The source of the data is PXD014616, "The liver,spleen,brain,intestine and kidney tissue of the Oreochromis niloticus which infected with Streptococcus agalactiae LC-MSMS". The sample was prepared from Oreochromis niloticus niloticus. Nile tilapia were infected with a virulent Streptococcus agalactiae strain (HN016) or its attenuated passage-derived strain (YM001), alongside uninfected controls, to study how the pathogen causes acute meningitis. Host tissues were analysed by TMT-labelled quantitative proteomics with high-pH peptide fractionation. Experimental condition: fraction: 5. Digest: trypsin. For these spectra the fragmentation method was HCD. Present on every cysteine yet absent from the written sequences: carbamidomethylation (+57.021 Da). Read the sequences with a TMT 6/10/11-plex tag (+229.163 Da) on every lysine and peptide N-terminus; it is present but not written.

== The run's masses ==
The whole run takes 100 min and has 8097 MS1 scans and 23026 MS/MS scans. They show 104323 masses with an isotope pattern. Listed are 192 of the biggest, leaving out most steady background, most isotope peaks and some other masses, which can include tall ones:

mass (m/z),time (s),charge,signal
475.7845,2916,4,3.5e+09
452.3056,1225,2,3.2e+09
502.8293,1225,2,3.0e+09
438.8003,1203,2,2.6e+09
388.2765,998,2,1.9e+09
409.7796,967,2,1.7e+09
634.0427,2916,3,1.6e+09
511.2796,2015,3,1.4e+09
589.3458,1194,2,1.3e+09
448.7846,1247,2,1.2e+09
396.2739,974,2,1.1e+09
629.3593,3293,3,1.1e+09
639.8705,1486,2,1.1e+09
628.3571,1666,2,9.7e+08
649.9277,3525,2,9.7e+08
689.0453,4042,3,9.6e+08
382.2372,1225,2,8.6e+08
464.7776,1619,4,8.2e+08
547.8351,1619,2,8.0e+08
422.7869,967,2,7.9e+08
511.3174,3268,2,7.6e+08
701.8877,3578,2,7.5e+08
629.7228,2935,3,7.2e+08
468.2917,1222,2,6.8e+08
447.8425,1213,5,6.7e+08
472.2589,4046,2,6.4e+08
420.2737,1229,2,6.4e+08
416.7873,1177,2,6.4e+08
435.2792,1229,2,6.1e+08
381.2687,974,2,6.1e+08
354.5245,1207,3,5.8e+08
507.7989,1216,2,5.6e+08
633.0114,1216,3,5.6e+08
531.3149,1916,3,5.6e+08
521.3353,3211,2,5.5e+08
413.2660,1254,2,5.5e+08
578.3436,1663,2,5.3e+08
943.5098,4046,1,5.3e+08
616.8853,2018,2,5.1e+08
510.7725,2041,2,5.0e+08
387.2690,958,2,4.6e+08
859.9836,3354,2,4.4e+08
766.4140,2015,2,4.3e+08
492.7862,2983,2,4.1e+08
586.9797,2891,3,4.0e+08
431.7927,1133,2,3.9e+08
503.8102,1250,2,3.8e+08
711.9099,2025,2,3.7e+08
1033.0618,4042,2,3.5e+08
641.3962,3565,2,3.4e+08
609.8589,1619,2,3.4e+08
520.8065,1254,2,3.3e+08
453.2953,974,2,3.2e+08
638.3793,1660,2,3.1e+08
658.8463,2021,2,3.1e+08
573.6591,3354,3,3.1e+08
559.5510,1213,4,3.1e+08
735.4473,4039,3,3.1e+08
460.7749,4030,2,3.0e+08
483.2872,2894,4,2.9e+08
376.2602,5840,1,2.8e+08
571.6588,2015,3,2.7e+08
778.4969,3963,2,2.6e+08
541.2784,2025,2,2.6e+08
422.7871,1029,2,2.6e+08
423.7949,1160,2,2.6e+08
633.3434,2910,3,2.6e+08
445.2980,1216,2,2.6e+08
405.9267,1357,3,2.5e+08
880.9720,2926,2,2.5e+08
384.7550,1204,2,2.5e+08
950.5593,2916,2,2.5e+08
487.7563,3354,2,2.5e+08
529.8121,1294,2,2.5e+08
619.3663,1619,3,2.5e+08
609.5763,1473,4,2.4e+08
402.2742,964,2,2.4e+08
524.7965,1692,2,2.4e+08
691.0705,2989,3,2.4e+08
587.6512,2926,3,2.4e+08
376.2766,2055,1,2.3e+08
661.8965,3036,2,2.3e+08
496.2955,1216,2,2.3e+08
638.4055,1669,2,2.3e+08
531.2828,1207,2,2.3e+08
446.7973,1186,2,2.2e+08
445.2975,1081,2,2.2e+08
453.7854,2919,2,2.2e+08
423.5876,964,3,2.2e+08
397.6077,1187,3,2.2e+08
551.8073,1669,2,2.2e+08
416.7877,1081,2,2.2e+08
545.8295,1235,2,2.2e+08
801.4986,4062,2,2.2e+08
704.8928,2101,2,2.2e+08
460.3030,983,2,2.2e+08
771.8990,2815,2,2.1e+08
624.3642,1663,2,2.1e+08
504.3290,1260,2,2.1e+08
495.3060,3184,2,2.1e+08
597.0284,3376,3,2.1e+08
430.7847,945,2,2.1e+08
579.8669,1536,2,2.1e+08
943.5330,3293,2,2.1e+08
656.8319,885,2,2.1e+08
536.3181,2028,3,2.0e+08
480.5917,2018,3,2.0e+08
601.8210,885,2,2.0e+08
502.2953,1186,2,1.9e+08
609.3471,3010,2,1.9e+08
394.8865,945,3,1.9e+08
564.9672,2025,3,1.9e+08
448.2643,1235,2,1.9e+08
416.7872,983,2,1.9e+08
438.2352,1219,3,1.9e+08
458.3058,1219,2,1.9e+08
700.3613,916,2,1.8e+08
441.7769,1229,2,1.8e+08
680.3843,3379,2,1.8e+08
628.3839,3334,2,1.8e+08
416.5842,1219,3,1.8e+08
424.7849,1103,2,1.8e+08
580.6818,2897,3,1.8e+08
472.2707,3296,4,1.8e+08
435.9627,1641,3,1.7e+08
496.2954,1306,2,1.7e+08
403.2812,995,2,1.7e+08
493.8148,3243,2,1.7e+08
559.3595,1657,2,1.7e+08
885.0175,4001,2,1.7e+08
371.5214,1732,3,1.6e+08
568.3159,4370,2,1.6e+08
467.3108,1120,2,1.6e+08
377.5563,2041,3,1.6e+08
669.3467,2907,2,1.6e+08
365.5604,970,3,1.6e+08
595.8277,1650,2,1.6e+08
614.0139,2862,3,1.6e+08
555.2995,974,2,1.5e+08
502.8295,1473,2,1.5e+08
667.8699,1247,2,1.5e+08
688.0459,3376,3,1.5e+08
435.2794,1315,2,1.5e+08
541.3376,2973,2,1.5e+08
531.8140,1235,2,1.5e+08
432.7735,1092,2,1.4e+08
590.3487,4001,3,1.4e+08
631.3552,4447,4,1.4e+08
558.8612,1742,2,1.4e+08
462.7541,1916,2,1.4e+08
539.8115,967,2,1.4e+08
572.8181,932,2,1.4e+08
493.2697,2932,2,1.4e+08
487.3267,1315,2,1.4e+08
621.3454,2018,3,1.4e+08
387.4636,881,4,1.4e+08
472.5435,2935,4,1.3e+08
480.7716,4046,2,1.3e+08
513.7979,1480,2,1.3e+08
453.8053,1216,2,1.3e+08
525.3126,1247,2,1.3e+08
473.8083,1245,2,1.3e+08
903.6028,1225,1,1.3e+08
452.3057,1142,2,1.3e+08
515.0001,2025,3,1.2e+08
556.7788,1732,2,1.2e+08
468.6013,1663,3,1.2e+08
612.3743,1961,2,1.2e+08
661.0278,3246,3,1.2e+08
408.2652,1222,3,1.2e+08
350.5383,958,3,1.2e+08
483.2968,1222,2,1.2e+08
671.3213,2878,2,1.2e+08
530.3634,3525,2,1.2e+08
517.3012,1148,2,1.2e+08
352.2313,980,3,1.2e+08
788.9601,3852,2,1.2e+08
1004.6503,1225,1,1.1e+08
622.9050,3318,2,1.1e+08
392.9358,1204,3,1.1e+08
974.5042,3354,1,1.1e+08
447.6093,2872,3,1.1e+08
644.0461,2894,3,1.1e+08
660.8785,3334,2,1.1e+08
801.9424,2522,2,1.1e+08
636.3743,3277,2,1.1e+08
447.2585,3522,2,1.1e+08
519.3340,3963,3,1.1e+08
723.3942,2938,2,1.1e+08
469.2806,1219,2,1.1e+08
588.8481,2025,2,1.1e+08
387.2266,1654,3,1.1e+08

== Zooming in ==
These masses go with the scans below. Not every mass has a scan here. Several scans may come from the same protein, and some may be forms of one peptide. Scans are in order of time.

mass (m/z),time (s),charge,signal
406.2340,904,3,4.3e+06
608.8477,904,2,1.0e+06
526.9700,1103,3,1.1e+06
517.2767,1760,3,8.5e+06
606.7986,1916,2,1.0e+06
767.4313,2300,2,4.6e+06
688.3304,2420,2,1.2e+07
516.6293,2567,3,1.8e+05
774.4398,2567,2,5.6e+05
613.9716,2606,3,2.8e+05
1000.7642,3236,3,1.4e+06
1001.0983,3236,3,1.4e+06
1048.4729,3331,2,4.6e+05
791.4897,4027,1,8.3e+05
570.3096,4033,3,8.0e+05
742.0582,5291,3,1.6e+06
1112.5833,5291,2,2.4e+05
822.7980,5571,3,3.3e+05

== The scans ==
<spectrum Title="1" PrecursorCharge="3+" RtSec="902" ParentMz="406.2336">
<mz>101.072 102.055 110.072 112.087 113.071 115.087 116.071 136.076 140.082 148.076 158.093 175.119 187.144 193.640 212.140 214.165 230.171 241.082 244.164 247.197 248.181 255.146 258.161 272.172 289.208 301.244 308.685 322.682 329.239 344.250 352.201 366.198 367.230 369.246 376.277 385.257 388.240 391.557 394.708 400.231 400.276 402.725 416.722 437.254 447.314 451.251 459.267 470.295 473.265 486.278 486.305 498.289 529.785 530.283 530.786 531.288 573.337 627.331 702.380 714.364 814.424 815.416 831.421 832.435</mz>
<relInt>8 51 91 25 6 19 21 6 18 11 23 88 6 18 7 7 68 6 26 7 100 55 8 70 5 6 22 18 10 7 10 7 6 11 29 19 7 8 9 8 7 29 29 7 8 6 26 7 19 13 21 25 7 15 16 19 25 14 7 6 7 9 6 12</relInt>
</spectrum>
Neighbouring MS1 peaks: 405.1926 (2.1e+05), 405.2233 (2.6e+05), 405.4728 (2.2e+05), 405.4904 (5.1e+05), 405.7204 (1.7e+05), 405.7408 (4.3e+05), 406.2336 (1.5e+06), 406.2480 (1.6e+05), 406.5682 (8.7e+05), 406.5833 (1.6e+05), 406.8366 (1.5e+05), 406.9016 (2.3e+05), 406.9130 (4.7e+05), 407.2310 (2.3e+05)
Ranking:
- REESTIPR (confidence 99%)
Source protein: Holocytochrome c-type synthase (HCCS, I3JTC0)
Fragment annotation:
* 102.055 = Imm-E
* 112.087 = Imm-R-NH3
* 158.093 = y1-NH3
* 175.119 = y1
* 193.640 = b1(2+)
* 230.171 = intact tag
* 255.146 = y2-NH3
* 258.161 = b2(2+)
* 272.172 = y2
* 322.682 = b3(2+)
* 366.198 = b4(2+)
* 385.257 = y3
* 400.231 = p-H2O(3+)
* 416.722 = b5(2+)
* 473.265 = b6(2+)
* 486.305 = y4
* 498.289 = b2-NH3
* 573.337 = y5
* 627.331 = b3-NH3
* 702.380 = y6
* 714.364 = b4-NH3
* 814.424 = b5-H2O
* 815.416 = b5-NH3
* 831.421 = y7
* 832.435 = b5

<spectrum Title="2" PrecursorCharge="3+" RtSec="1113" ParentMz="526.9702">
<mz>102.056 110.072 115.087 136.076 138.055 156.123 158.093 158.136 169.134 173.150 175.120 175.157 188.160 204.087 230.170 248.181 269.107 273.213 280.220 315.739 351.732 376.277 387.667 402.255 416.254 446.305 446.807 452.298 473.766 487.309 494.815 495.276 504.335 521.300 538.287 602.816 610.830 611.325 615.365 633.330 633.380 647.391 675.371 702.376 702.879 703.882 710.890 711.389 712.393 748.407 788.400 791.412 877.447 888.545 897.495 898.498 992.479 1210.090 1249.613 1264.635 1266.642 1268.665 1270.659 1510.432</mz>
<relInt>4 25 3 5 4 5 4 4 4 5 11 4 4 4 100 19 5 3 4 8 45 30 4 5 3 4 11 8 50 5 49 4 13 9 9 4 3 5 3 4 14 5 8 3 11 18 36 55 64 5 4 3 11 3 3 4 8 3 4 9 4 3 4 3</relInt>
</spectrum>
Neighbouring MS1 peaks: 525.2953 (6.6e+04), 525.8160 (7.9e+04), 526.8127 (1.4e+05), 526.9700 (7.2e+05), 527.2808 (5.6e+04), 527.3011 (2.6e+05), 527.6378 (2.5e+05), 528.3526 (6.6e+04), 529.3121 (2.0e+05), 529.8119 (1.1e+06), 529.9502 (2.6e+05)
Ranking:
- KDEDEQK (confidence 99%)
Source protein: LPS responsive beige-like anchor protein (LRBA, I3JUT2)
Fragment annotation:
* 102.056 = Imm-E
* 230.170 = intact tag
* 351.732 = b2(2+)
* 376.277 = y1
* 416.254 = b3(2+)
* 473.766 = b4(2+)
* 487.309 = y2-NH3
* 504.335 = y2
* 521.300 = p-NH3(3+)
* 538.287 = b5(2+)
* 615.365 = y3-H2O
* 633.380 = y3
* 748.407 = y4
* 877.447 = y5
* 992.479 = y6

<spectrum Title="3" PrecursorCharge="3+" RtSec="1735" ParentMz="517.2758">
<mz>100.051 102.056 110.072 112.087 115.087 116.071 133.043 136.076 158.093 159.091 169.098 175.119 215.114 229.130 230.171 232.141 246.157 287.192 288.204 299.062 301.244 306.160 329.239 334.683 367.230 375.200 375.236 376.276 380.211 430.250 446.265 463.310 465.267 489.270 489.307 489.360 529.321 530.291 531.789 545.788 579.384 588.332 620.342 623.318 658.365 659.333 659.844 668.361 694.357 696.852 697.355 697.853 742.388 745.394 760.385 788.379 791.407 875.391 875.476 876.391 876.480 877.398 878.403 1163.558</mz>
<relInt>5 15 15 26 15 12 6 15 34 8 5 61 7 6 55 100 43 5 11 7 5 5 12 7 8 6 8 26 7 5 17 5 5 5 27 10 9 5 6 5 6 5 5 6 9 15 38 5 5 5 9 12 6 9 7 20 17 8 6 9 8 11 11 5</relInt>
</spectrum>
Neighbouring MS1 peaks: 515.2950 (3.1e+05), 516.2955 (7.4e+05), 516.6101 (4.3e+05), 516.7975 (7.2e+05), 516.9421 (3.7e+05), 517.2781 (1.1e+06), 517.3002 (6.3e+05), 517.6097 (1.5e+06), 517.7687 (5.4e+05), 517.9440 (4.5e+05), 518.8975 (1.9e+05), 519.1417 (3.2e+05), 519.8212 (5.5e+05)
Ranking:
- VCNRPAYLN[Deamidated]GR (confidence 99%)
Source protein: Plasminogen (LOC100702671, A0A669BG25)
Fragment annotation:
* 112.087 = Imm-R-NH3
* 133.043 = Imm-C(cam)
* 136.076 = Imm-Y
* 158.093 = y1-NH3
* 175.119 = y1
* 215.114 = y2-NH3
* 230.171 = intact tag
* 232.141 = y2
* 301.244 = a1
* 329.239 = b1
* 380.211 = b4(2+)
* 489.270 = b2
* 545.788 = b7(2+)
* 623.318 = y5
* 659.844 = b9(2+)
* 694.357 = y6
* 742.388 = b4-NH3
* 791.407 = y7

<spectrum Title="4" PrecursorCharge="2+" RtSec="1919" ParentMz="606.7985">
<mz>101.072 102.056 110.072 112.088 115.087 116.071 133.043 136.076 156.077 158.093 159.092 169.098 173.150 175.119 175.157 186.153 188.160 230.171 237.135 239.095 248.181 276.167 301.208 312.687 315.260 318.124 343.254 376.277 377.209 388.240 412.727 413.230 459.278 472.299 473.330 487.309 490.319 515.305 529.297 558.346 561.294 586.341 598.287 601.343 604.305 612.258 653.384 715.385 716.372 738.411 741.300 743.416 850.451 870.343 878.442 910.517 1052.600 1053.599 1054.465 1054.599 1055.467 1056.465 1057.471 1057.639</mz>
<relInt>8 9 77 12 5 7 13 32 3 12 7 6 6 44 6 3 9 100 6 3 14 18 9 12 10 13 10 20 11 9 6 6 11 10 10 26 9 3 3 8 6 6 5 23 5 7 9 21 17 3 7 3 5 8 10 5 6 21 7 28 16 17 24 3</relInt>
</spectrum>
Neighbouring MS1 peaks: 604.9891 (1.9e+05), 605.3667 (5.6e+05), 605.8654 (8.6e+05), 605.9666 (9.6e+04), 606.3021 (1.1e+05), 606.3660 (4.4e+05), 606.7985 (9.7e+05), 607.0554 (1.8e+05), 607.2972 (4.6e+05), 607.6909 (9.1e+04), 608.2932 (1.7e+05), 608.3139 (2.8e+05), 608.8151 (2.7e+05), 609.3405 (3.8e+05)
Ranking:
- LEENYCR (confidence 99%)
Source protein: Plasminogen (LOC100702671, A0A669BG25)
Fragment annotation:
* 102.056 = Imm-E
* 112.088 = Imm-R-NH3
* 133.043 = Imm-C(cam)
* 136.076 = Imm-Y
* 158.093 = y1-NH3
* 175.119 = y1
* 230.171 = intact tag
* 315.260 = a1
* 318.124 = y2-NH3
* 343.254 = b1
* 472.299 = b2
* 598.287 = p-NH3(2+)
* 601.343 = b3
* 612.258 = y4
* 715.385 = b4
* 741.300 = y5
* 850.451 = a5
* 870.343 = y6
* 878.442 = b5

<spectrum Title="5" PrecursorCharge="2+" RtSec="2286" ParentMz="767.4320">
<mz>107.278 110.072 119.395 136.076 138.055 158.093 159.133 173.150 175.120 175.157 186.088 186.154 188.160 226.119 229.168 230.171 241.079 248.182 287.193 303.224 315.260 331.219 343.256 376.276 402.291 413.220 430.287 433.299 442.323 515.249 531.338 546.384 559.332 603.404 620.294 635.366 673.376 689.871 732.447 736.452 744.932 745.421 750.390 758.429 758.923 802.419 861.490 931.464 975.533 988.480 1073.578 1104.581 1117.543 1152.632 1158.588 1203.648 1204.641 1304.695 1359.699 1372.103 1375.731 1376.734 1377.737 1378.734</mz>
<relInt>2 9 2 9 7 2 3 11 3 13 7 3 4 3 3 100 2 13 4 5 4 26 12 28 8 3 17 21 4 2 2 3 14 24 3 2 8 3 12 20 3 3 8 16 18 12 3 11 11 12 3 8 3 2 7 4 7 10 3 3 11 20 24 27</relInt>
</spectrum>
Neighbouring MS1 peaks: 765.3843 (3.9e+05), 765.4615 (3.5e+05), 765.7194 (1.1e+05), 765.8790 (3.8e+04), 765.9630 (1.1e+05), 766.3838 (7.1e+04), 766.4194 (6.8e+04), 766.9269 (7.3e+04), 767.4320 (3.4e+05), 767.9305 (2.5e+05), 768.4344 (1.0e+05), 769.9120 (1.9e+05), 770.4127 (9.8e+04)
Ranking:
- TVENEEGLGK (confidence 99%)
Source protein: Uncharacterized LOC100711401 (LOC100711401, A0A669BBZ5)
Fragment annotation:
* 230.171 = intact tag
* 303.224 = a1
* 331.219 = b1
* 376.276 = y1
* 402.291 = a2
* 430.287 = b2
* 433.299 = y2
* 531.338 = a3
* 546.384 = y3
* 559.332 = b3
* 603.404 = y4
* 673.376 = b4
* 732.447 = y5
* 758.429 = p-H2O(2+)
* 758.923 = p-NH3(2+)
* 802.419 = b5
* 861.490 = y6
* 931.464 = b6
* 975.533 = y7
* 988.480 = b7
* 1104.581 = y8
* 1158.588 = b9
* 1203.648 = y9

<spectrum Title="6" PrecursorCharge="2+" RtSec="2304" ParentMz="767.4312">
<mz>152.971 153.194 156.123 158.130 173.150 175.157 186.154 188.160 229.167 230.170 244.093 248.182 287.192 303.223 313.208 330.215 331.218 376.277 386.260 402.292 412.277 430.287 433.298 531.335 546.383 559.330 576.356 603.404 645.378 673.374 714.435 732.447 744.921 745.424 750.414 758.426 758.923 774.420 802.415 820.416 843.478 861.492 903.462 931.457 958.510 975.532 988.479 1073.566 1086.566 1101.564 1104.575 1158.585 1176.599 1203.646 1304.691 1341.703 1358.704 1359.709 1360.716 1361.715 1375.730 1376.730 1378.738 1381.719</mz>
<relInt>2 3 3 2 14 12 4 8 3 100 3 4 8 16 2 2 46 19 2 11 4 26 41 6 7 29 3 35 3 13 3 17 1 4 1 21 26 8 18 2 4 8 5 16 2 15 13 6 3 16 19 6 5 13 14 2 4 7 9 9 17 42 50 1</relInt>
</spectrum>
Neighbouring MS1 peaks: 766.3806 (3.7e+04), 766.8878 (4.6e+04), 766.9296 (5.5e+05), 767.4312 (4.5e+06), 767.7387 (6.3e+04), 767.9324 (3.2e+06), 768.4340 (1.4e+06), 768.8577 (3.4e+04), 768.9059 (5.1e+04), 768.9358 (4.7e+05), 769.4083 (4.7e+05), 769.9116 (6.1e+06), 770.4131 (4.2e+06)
The same precursor as scan 5 and at about the same time. Shared peaks include that scan's y2, y3, y4, y5, y6, y7, y8 and y9.
Ranking:
- TVENEEGLGK (confidence 99%)
Source protein: Uncharacterized LOC100711401 (LOC100711401, A0A669BBZ5)
Fragment annotation:
* 230.170 = intact tag
* 244.093 = int. EN
* 303.223 = a1
* 331.218 = b1
* 376.277 = y1
* 402.292 = a2
* 412.277 = b2-H2O
* 430.287 = b2
* 433.298 = y2
* 531.335 = a3
* 546.383 = y3
* 559.330 = b3
* 603.404 = y4
* 645.378 = a4
* 673.374 = b4
* 714.435 = y5-H2O
* 732.447 = y5
* 758.426 = p-H2O(2+)
* 758.923 = p-NH3(2+)
* 774.420 = a5
* 802.415 = b5
* 843.478 = y6-H2O
* 861.492 = y6
* 903.462 = a6
* 931.457 = b6
* 958.510 = y7-NH3
* 975.532 = y7
* 988.479 = b7
* 1073.566 = a8
* 1086.566 = y8-H2O
* 1101.564 = b8
* 1104.575 = y8
* 1158.585 = b9
* 1203.646 = y9

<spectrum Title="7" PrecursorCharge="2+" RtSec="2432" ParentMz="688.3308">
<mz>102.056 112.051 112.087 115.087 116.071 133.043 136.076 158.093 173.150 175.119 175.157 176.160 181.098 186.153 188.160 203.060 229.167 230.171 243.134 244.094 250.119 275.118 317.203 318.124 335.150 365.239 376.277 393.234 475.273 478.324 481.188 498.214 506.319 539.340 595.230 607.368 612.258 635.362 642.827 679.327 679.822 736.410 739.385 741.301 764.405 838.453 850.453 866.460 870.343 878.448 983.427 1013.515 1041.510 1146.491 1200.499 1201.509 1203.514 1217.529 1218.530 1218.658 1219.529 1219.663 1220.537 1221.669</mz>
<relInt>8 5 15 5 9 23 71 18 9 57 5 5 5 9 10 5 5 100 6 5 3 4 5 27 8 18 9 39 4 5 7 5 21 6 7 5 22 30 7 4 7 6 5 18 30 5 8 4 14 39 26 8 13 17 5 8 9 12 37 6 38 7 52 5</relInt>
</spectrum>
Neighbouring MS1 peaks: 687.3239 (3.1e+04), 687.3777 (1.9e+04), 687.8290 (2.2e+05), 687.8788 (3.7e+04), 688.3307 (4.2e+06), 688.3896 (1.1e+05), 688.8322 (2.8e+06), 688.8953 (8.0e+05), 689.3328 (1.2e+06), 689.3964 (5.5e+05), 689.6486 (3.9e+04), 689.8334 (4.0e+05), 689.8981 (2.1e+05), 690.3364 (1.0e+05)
Compared with scan 4, this peptide measures about 163.06 Da heavier. Recurring here: that scan's y1, y4, y5 and y6. Shifted by that mass: scan 4's b1 to 506.319 (b2 here), b2 to 635.362 (b3 here), b3 to 764.405 (b4 here), b4 to 878.448 (b5 here), b5 to 1041.510 (b6 here).
Ranking:
- YLEENYCR (confidence 99%)
Source protein: Plasminogen (LOC100702671, A0A669BG25)
Fragment annotation:
* 102.056 = Imm-E
* 112.087 = Imm-R-NH3
* 133.043 = Imm-C(cam)
* 136.076 = Imm-Y
* 158.093 = y1-NH3
* 175.119 = y1
* 230.171 = intact tag
* 243.134 = int. LE
* 244.094 = int. EN
* 318.124 = y2-NH3
* 335.150 = y2
* 365.239 = a1
* 393.234 = b1
* 478.324 = a2
* 481.188 = y3-NH3
* 498.214 = y3
* 506.319 = b2
* 595.230 = y4-NH3
* 607.368 = a3
* 612.258 = y4
* 635.362 = b3
* 679.327 = p-H2O(2+)
* 679.822 = p-NH3(2+)
* 736.410 = a4
* 741.301 = y5
* 764.405 = b4
* 850.453 = a5
* 870.343 = y6
* 878.448 = b5
* 983.427 = y7
* 1013.515 = a6
* 1041.510 = b6

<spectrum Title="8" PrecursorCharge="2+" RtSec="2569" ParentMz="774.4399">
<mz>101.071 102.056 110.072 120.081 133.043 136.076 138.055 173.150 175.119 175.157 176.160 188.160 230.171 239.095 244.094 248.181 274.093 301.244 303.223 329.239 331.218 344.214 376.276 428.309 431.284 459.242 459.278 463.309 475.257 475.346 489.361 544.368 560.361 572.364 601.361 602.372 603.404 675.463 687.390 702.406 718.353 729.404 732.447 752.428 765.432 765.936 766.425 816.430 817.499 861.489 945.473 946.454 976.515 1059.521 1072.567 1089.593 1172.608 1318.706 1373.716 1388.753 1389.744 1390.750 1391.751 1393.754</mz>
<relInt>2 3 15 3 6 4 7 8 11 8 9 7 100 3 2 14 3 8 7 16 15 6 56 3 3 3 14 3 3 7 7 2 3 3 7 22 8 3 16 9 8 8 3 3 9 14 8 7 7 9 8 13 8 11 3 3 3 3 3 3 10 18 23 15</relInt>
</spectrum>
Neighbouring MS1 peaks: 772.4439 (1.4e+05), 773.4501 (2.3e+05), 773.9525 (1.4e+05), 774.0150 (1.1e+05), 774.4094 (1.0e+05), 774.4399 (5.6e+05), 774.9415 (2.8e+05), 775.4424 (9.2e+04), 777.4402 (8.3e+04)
Ranking:
- TQLDEENLK (confidence 99%)
Source protein: non-specific serine/threonine protein kinase (SIK3, A0A669C2A6)
Fragment annotation:
* 101.071 = Imm-Q
* 102.056 = Imm-E
* 230.171 = intact tag
* 303.223 = a1
* 331.218 = b1
* 376.276 = y1
* 431.284 = a2
* 459.278 = b2
* 489.361 = y2
* 544.368 = a3
* 572.364 = b3
* 603.404 = y3
* 687.390 = b4
* 732.447 = y4
* 765.432 = p-H2O(2+)
* 765.936 = p-H2O(2+) iso1
* 816.430 = b5
* 861.489 = y5
* 945.473 = b6
* 976.515 = y6
* 1059.521 = b7
* 1072.567 = y7-NH3
* 1089.593 = y7
* 1172.608 = b8

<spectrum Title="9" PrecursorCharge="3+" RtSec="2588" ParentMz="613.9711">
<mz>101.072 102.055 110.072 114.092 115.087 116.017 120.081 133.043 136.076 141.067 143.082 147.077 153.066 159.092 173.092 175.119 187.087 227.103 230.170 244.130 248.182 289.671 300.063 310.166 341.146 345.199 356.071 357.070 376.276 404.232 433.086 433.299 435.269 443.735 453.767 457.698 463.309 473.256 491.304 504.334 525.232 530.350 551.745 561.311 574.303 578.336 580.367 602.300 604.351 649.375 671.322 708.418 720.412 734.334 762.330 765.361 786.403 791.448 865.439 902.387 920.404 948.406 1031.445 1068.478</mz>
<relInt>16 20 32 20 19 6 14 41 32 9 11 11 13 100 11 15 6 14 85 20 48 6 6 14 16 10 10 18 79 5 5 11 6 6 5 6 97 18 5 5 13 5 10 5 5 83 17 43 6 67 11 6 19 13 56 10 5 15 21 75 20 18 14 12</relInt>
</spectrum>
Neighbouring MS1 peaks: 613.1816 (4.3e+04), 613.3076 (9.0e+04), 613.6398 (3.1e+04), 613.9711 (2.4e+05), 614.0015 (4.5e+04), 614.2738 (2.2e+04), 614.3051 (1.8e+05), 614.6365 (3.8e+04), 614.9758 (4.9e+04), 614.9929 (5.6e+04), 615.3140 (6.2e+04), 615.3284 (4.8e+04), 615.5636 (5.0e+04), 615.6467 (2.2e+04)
Ranking:
- DQECWTAAAN[Deamidated]SK (confidence 99%)
Source protein: Plasminogen (LOC100702671, A0A669BG25)
Fragment annotation:
* 101.072 = Imm-Q
* 102.055 = Imm-E
* 115.087 = int. AA-CO
* 133.043 = Imm-C(cam)
* 143.082 = int. AA
* 159.092 = Imm-W
* 173.092 = int. TA
* 230.170 = intact tag
* 244.130 = int. TAA
* 289.671 = y3(2+)
* 345.199 = b1
* 376.276 = y1
* 463.309 = y2
* 473.256 = b2
* 561.311 = y3-NH3
* 574.303 = a3
* 578.336 = y3
* 602.300 = b3
* 649.375 = y4
* 720.412 = y5
* 734.334 = a4
* 762.330 = b4
* 791.448 = y6
* 948.406 = b5
* 1031.445 = b6-H2O

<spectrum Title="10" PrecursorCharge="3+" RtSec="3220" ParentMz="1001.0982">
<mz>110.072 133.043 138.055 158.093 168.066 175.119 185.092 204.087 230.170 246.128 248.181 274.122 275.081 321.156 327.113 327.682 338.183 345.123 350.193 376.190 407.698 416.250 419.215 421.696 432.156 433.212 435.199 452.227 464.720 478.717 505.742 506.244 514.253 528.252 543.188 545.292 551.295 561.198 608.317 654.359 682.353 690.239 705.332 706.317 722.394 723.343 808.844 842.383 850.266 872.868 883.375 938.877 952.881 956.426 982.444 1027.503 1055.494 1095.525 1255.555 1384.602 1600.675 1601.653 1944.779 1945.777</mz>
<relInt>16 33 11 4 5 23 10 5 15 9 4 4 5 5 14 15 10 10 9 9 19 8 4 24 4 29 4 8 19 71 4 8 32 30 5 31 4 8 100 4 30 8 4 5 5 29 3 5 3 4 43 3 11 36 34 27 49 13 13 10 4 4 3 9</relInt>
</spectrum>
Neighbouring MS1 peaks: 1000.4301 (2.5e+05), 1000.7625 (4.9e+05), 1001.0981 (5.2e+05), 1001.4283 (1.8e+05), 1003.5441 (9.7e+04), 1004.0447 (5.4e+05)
Ranking:
- WEHCNVPSCSEECIVCN[Deamidated]GVNYR at M+2 (confidence 90%)
Source protein: Plasminogen (LOC100702671, A0A669BG25)
Fragment annotation:
* 110.072 = Imm-H
* 133.043 = Imm-C(cam)
* 158.093 = y1-NH3
* 175.119 = y1
* 185.092 = int. PS
* 230.170 = intact tag
* 246.128 = int. CI-CO
* 274.122 = int. CI
* 275.081 = int. CN
* 321.156 = y2-NH3
* 327.113 = int. PSC-H2O
* 338.183 = y2
* 345.123 = int. PSC
* 416.250 = b1
* 421.696 = b4(2+)
* 432.156 = int. PSCS
* 435.199 = y3-NH3
* 452.227 = y3
* 478.717 = b5(2+)
* 528.252 = b6(2+)
* 545.292 = b2
* 551.295 = y4
* 561.198 = int. PSCSE
* 608.317 = y5
* 654.359 = a3
* 682.353 = b3
* 690.239 = int. PSCSEE
* 706.317 = y6-NH3
* 723.343 = y6
* 842.383 = b4
* 872.868 = b12(2+)
* 883.375 = y7
* 952.881 = b13(2+)
* 956.426 = b5
* 982.444 = y8
* 1027.503 = a6
* 1055.494 = b6
* 1095.525 = y9
* 1255.555 = y10
* 1384.602 = y11
* 1600.675 = y13
* 1944.779 = y16
* 1945.777 = y16 iso1

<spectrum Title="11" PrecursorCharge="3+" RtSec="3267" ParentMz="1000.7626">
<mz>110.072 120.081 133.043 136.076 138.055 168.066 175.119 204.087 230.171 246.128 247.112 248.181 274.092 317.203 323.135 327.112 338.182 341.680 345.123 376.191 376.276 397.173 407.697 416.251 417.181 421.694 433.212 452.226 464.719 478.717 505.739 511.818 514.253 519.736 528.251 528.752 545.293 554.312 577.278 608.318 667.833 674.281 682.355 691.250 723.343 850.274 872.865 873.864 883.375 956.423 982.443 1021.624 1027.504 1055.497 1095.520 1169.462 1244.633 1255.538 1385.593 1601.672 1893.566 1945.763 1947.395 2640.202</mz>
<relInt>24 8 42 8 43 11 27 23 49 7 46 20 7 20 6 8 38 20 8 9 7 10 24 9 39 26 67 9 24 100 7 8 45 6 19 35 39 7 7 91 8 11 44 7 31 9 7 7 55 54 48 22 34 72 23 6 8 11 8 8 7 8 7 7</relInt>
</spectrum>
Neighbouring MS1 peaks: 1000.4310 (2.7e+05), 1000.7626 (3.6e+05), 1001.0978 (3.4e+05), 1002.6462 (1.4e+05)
Ranking:
- WEHCNVPSCSEECIVCN[Deamidated]GVNYR at M+1 (confidence 90%)
Source protein: Plasminogen (LOC100702671, A0A669BG25)
Fragment annotation:
* 110.072 = Imm-H
* 133.043 = Imm-C(cam)
* 136.076 = Imm-Y
* 175.119 = y1
* 230.171 = intact tag
* 327.112 = int. PSC-H2O
* 338.182 = y2
* 341.680 = b3(2+)
* 345.123 = int. PSC
* 416.251 = b1
* 421.694 = b4(2+)
* 452.226 = y3
* 478.717 = b5(2+)
* 519.736 = b6-NH3(2+)
* 528.251 = b6(2+)
* 528.752 = b6(2+) iso1
* 545.293 = b2
* 608.318 = y5
* 682.355 = b3
* 723.343 = y6
* 872.865 = b12(2+)
* 883.375 = y7
* 956.423 = b5
* 982.443 = y8
* 1027.504 = a6
* 1055.497 = b6
* 1095.520 = y9

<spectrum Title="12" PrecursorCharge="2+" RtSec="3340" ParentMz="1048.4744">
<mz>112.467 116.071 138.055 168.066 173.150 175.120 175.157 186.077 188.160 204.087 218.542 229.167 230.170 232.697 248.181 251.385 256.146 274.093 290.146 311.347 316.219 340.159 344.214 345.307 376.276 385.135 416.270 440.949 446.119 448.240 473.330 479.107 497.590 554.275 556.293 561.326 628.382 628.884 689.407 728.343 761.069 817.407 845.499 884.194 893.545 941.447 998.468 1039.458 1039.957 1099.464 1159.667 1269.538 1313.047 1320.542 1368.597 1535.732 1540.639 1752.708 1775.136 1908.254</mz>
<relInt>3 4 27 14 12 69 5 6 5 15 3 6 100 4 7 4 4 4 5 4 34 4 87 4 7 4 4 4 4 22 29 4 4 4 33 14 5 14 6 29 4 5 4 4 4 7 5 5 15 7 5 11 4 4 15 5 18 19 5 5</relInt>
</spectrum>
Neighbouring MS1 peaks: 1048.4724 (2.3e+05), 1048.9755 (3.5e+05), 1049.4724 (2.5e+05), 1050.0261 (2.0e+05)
Ranking:
- NPDGDVNGPWCYTTDR (confidence 99%)
Source protein: Plasminogen (LOC100702671, A0A669BG25)
Fragment annotation:
* 175.120 = y1
* 230.170 = intact tag
* 290.146 = y2
* 316.219 = a1
* 344.214 = b1
* 385.135 = int. PDGD
* 556.293 = b3
* 728.343 = b5
* 941.447 = b7
* 998.468 = b8
* 1039.458 = p-H2O(2+)
* 1039.957 = p-NH3(2+)
* 1269.538 = y10
* 1368.597 = y11
* 1540.639 = y13
* 1752.708 = y15

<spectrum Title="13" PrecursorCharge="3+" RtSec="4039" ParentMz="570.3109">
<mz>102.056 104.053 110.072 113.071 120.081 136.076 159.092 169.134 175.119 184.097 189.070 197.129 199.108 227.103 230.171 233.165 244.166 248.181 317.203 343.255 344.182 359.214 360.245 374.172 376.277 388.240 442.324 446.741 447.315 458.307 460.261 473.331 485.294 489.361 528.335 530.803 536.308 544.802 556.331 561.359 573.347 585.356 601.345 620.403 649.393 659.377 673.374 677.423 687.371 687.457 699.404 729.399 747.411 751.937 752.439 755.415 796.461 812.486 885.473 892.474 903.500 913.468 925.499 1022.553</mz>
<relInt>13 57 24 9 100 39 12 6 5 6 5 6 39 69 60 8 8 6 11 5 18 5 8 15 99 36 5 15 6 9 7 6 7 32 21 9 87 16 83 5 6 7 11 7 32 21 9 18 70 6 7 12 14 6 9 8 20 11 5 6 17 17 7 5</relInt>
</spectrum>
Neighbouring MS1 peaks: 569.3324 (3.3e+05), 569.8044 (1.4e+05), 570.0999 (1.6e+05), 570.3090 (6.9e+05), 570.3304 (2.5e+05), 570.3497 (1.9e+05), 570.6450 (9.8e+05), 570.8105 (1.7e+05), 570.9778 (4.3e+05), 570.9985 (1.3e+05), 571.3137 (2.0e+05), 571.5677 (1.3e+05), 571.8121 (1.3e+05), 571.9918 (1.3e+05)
Ranking:
- SAPAMPEFLCK (confidence 99%)
Source protein: 1-acylglycerol-3-phosphate O-acyltransferase 5 (lysophosphatidic acid acyltransferase, epsilon) (AGPAT5, I3JTF4)
Fragment annotation:
* 102.056 = Imm-E
* 104.053 = Imm-M
* 120.081 = Imm-F
* 199.108 = int. PE-CO
* 227.103 = int. PE
* 230.171 = intact tag
* 317.203 = b1
* 360.245 = a2
* 374.172 = int. PEF
* 376.277 = y1
* 388.240 = b2
* 485.294 = b3
* 528.335 = a4
* 536.308 = y2
* 556.331 = b4
* 649.393 = y3
* 659.377 = a5
* 687.371 = b5
* 796.461 = y4
* 885.473 = a7
* 913.468 = b7
* 925.499 = y5
* 1022.553 = y6

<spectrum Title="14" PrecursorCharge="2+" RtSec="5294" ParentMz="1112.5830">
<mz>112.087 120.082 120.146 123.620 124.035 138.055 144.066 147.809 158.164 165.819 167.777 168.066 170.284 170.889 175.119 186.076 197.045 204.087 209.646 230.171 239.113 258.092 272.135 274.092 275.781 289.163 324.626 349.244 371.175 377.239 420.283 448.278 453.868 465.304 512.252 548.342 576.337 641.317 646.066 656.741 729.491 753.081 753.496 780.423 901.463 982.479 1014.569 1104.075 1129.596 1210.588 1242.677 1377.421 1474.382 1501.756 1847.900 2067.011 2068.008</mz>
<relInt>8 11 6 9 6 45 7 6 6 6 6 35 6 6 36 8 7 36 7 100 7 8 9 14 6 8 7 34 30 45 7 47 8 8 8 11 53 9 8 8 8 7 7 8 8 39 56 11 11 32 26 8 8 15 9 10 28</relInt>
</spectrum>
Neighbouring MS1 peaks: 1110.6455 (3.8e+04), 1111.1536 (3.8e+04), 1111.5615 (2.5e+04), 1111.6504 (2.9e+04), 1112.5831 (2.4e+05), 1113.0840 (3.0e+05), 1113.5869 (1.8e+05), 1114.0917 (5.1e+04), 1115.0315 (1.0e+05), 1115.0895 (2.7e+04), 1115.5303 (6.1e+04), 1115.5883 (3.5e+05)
Ranking:
- FAQFGSDLDAATQQLLNR (confidence 99%)
Source protein: ATP synthase subunit alpha (ATP5F1A, A0A669CDH3)
Fragment annotation:
* 112.087 = Imm-R-NH3
* 120.082 = Imm-F
* 175.119 = y1
* 230.171 = intact tag
* 272.135 = y2-NH3
* 289.163 = y2
* 349.244 = a1
* 377.239 = b1
* 420.283 = a2
* 448.278 = b2
* 548.342 = a3
* 576.337 = b3
* 780.423 = b5
* 982.479 = b7
* 1014.569 = y9
* 1104.075 = p-NH3(2+)
* 1129.596 = y10
* 1210.588 = b9
* 1242.677 = y11
* 1501.756 = y14
* 1847.900 = y17

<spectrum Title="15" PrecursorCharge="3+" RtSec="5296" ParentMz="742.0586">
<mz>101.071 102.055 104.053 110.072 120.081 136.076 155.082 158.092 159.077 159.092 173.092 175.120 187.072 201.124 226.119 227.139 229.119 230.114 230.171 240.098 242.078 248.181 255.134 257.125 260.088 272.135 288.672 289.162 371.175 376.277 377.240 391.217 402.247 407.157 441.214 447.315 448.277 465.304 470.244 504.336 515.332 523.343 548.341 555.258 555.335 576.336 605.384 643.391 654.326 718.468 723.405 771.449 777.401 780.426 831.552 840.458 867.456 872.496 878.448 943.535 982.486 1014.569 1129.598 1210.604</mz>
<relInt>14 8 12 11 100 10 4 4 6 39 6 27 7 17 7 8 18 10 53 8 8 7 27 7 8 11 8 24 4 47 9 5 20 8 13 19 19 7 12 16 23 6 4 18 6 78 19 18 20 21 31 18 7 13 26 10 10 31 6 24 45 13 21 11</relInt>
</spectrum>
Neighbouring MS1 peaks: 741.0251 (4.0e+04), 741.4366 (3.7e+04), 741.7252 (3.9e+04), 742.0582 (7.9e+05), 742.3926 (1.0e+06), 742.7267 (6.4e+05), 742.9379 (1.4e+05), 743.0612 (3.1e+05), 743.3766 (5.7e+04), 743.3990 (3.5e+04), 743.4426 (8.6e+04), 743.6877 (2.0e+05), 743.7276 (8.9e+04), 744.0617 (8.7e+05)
The same neutral mass as scan 14, at another charge and at about the same time. Recurring here: scan 14's b3, b5, b7, b9, y1, y2, y9 and y10.
Ranking:
- FAQFGSDLDAATQQLLNR (confidence 99%)
Source protein: ATP synthase subunit alpha (ATP5F1A, A0A669CDH3)
Fragment annotation:
* 101.071 = Imm-Q
* 120.081 = Imm-F
* 155.082 = int. AT-H2O
* 158.092 = y1-NH3
* 159.077 = int. DA-CO
* 173.092 = int. AT
* 175.120 = y1
* 187.072 = int. DA
* 201.124 = int. DL-CO
* 229.119 = int. DL
* 230.114 = int. TQ
* 230.171 = intact tag
* 242.078 = int. GSD-H2O
* 257.125 = int. QQ
* 260.088 = int. GSD
* 272.135 = y2-NH3
* 289.162 = y2
* 377.240 = b1
* 402.247 = y3
* 407.157 = int. FGSD
* 448.277 = b2
* 515.332 = y4
* 548.341 = a3
* 576.336 = b3
* 643.391 = y5
* 723.405 = b4
* 771.449 = y6
* 780.426 = b5
* 867.456 = b6
* 872.496 = y7
* 943.535 = y8
* 982.486 = b7
* 1014.569 = y9
* 1129.598 = y10
* 1210.604 = b9

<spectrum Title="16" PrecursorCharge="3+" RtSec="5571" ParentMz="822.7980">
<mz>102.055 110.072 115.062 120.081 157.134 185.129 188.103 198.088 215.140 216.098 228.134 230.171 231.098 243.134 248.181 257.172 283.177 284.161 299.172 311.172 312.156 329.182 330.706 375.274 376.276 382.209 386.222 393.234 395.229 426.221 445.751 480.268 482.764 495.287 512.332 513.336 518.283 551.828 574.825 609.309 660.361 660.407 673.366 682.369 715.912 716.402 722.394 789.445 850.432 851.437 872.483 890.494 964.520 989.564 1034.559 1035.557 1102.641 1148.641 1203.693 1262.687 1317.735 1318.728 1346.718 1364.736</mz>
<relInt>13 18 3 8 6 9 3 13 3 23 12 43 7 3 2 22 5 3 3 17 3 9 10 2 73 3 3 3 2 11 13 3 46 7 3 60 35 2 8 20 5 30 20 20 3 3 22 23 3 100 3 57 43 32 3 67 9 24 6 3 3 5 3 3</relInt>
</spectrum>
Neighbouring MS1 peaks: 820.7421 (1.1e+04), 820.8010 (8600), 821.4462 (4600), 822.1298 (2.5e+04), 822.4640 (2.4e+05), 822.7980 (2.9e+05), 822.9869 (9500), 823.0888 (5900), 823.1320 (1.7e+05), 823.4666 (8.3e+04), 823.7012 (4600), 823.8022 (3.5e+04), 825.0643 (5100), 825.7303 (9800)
Ranking:
- YSELELALNTLVTEFHK at M+1 (confidence 99%)
Source protein: Uncharacterized LOC100711401 (LOC100711401, A0A669BBZ5)
Fragment annotation:
* 102.055 = Imm-E
* 110.072 = Imm-H
* 120.081 = Imm-F
* 157.134 = int. LA-CO
* 185.129 = int. LA
* 188.103 = int. NT-CO
* 198.088 = int. NT-H2O
* 215.140 = int. TL
* 216.098 = int. NT
* 228.134 = int. LN
* 230.171 = intact tag
* 231.098 = int. TE
* 243.134 = int. EL
* 257.172 = y2(2+)
* 299.172 = int. ALN
* 311.172 = int. LNT-H2O
* 329.182 = int. LNT
* 330.706 = y3(2+)
* 376.276 = y1
* 386.222 = y4-H2O(2+)
* 393.234 = b1
* 395.229 = y4(2+)
* 445.751 = y5(2+)
* 480.268 = b2
* 495.287 = y6(2+)
* 513.336 = y2
* 551.828 = y7(2+)
* 609.309 = b3
* 660.407 = y3
* 715.912 = y10(2+)
* 722.394 = b4
* 789.445 = y4
* 851.437 = b5
* 890.494 = y5
* 964.520 = b6
* 989.564 = y6
* 1035.557 = b7
* 1102.641 = y7
* 1148.641 = b8
* 1203.693 = y8
* 1262.687 = b9
* 1317.735 = y9
* 1318.728 = y9 iso1
* 1346.718 = b10-NH3

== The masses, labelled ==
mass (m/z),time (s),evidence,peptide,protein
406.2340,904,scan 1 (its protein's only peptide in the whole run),REESTIPR,HCCS (rests on one peptide)
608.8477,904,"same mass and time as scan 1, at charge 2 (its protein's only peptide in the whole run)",REESTIPR,HCCS (rests on one peptide)
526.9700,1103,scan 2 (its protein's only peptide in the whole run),KDEDEQK,LRBA (rests on one peptide)
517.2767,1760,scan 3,VCNRPAYLN[Deamidated]GR,Plasminogen (A0A669BG25)
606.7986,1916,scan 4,LEENYCR,Plasminogen (A0A669BG25)
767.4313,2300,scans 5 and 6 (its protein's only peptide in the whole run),TVENEEGLGK,Uncharacterized LOC100711401 (A0A669BBZ5) (rests on one peptide)
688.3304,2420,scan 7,YLEENYCR,Plasminogen (A0A669BG25)
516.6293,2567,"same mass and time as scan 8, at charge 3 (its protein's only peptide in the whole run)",TQLDEENLK,SIK3 (rests on one peptide)
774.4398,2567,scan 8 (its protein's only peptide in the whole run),TQLDEENLK,SIK3 (rests on one peptide)
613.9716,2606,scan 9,DQECWTAAAN[Deamidated]SK,Plasminogen (A0A669BG25)
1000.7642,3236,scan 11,WEHCNVPSCSEECIVCN[Deamidated]GVNYR at M+1,Plasminogen (A0A669BG25)
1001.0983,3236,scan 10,WEHCNVPSCSEECIVCN[Deamidated]GVNYR at M+2,Plasminogen (A0A669BG25)
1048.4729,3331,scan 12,NPDGDVNGPWCYTTDR,Plasminogen (A0A669BG25)
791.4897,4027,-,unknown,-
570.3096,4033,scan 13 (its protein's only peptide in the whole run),SAPAMPEFLCK,AGPAT5 (rests on one peptide)
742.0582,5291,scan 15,FAQFGSDLDAATQQLLNR,ATP5F1A
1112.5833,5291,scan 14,FAQFGSDLDAATQQLLNR,ATP5F1A
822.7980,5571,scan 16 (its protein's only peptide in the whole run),YSELELALNTLVTEFHK at M+1,Uncharacterized LOC100711401 (A0A669BBZ5) (rests on one peptide)

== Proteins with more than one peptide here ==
- Scans 3, 4, 7, 9, 10, 11 and 12: 6 peptides of Plasminogen (LOC100702671, A0A669BG25). These scans cover residues 65-76, 168-189, 223-230, 532-547 and 725-735 of its 807 residues.
- Scans 5, 6 and 16: 2 peptides of Uncharacterized LOC100711401 (LOC100711401, A0A669BBZ5). These scans cover residues 10-26 and 53-62 of its 108 residues.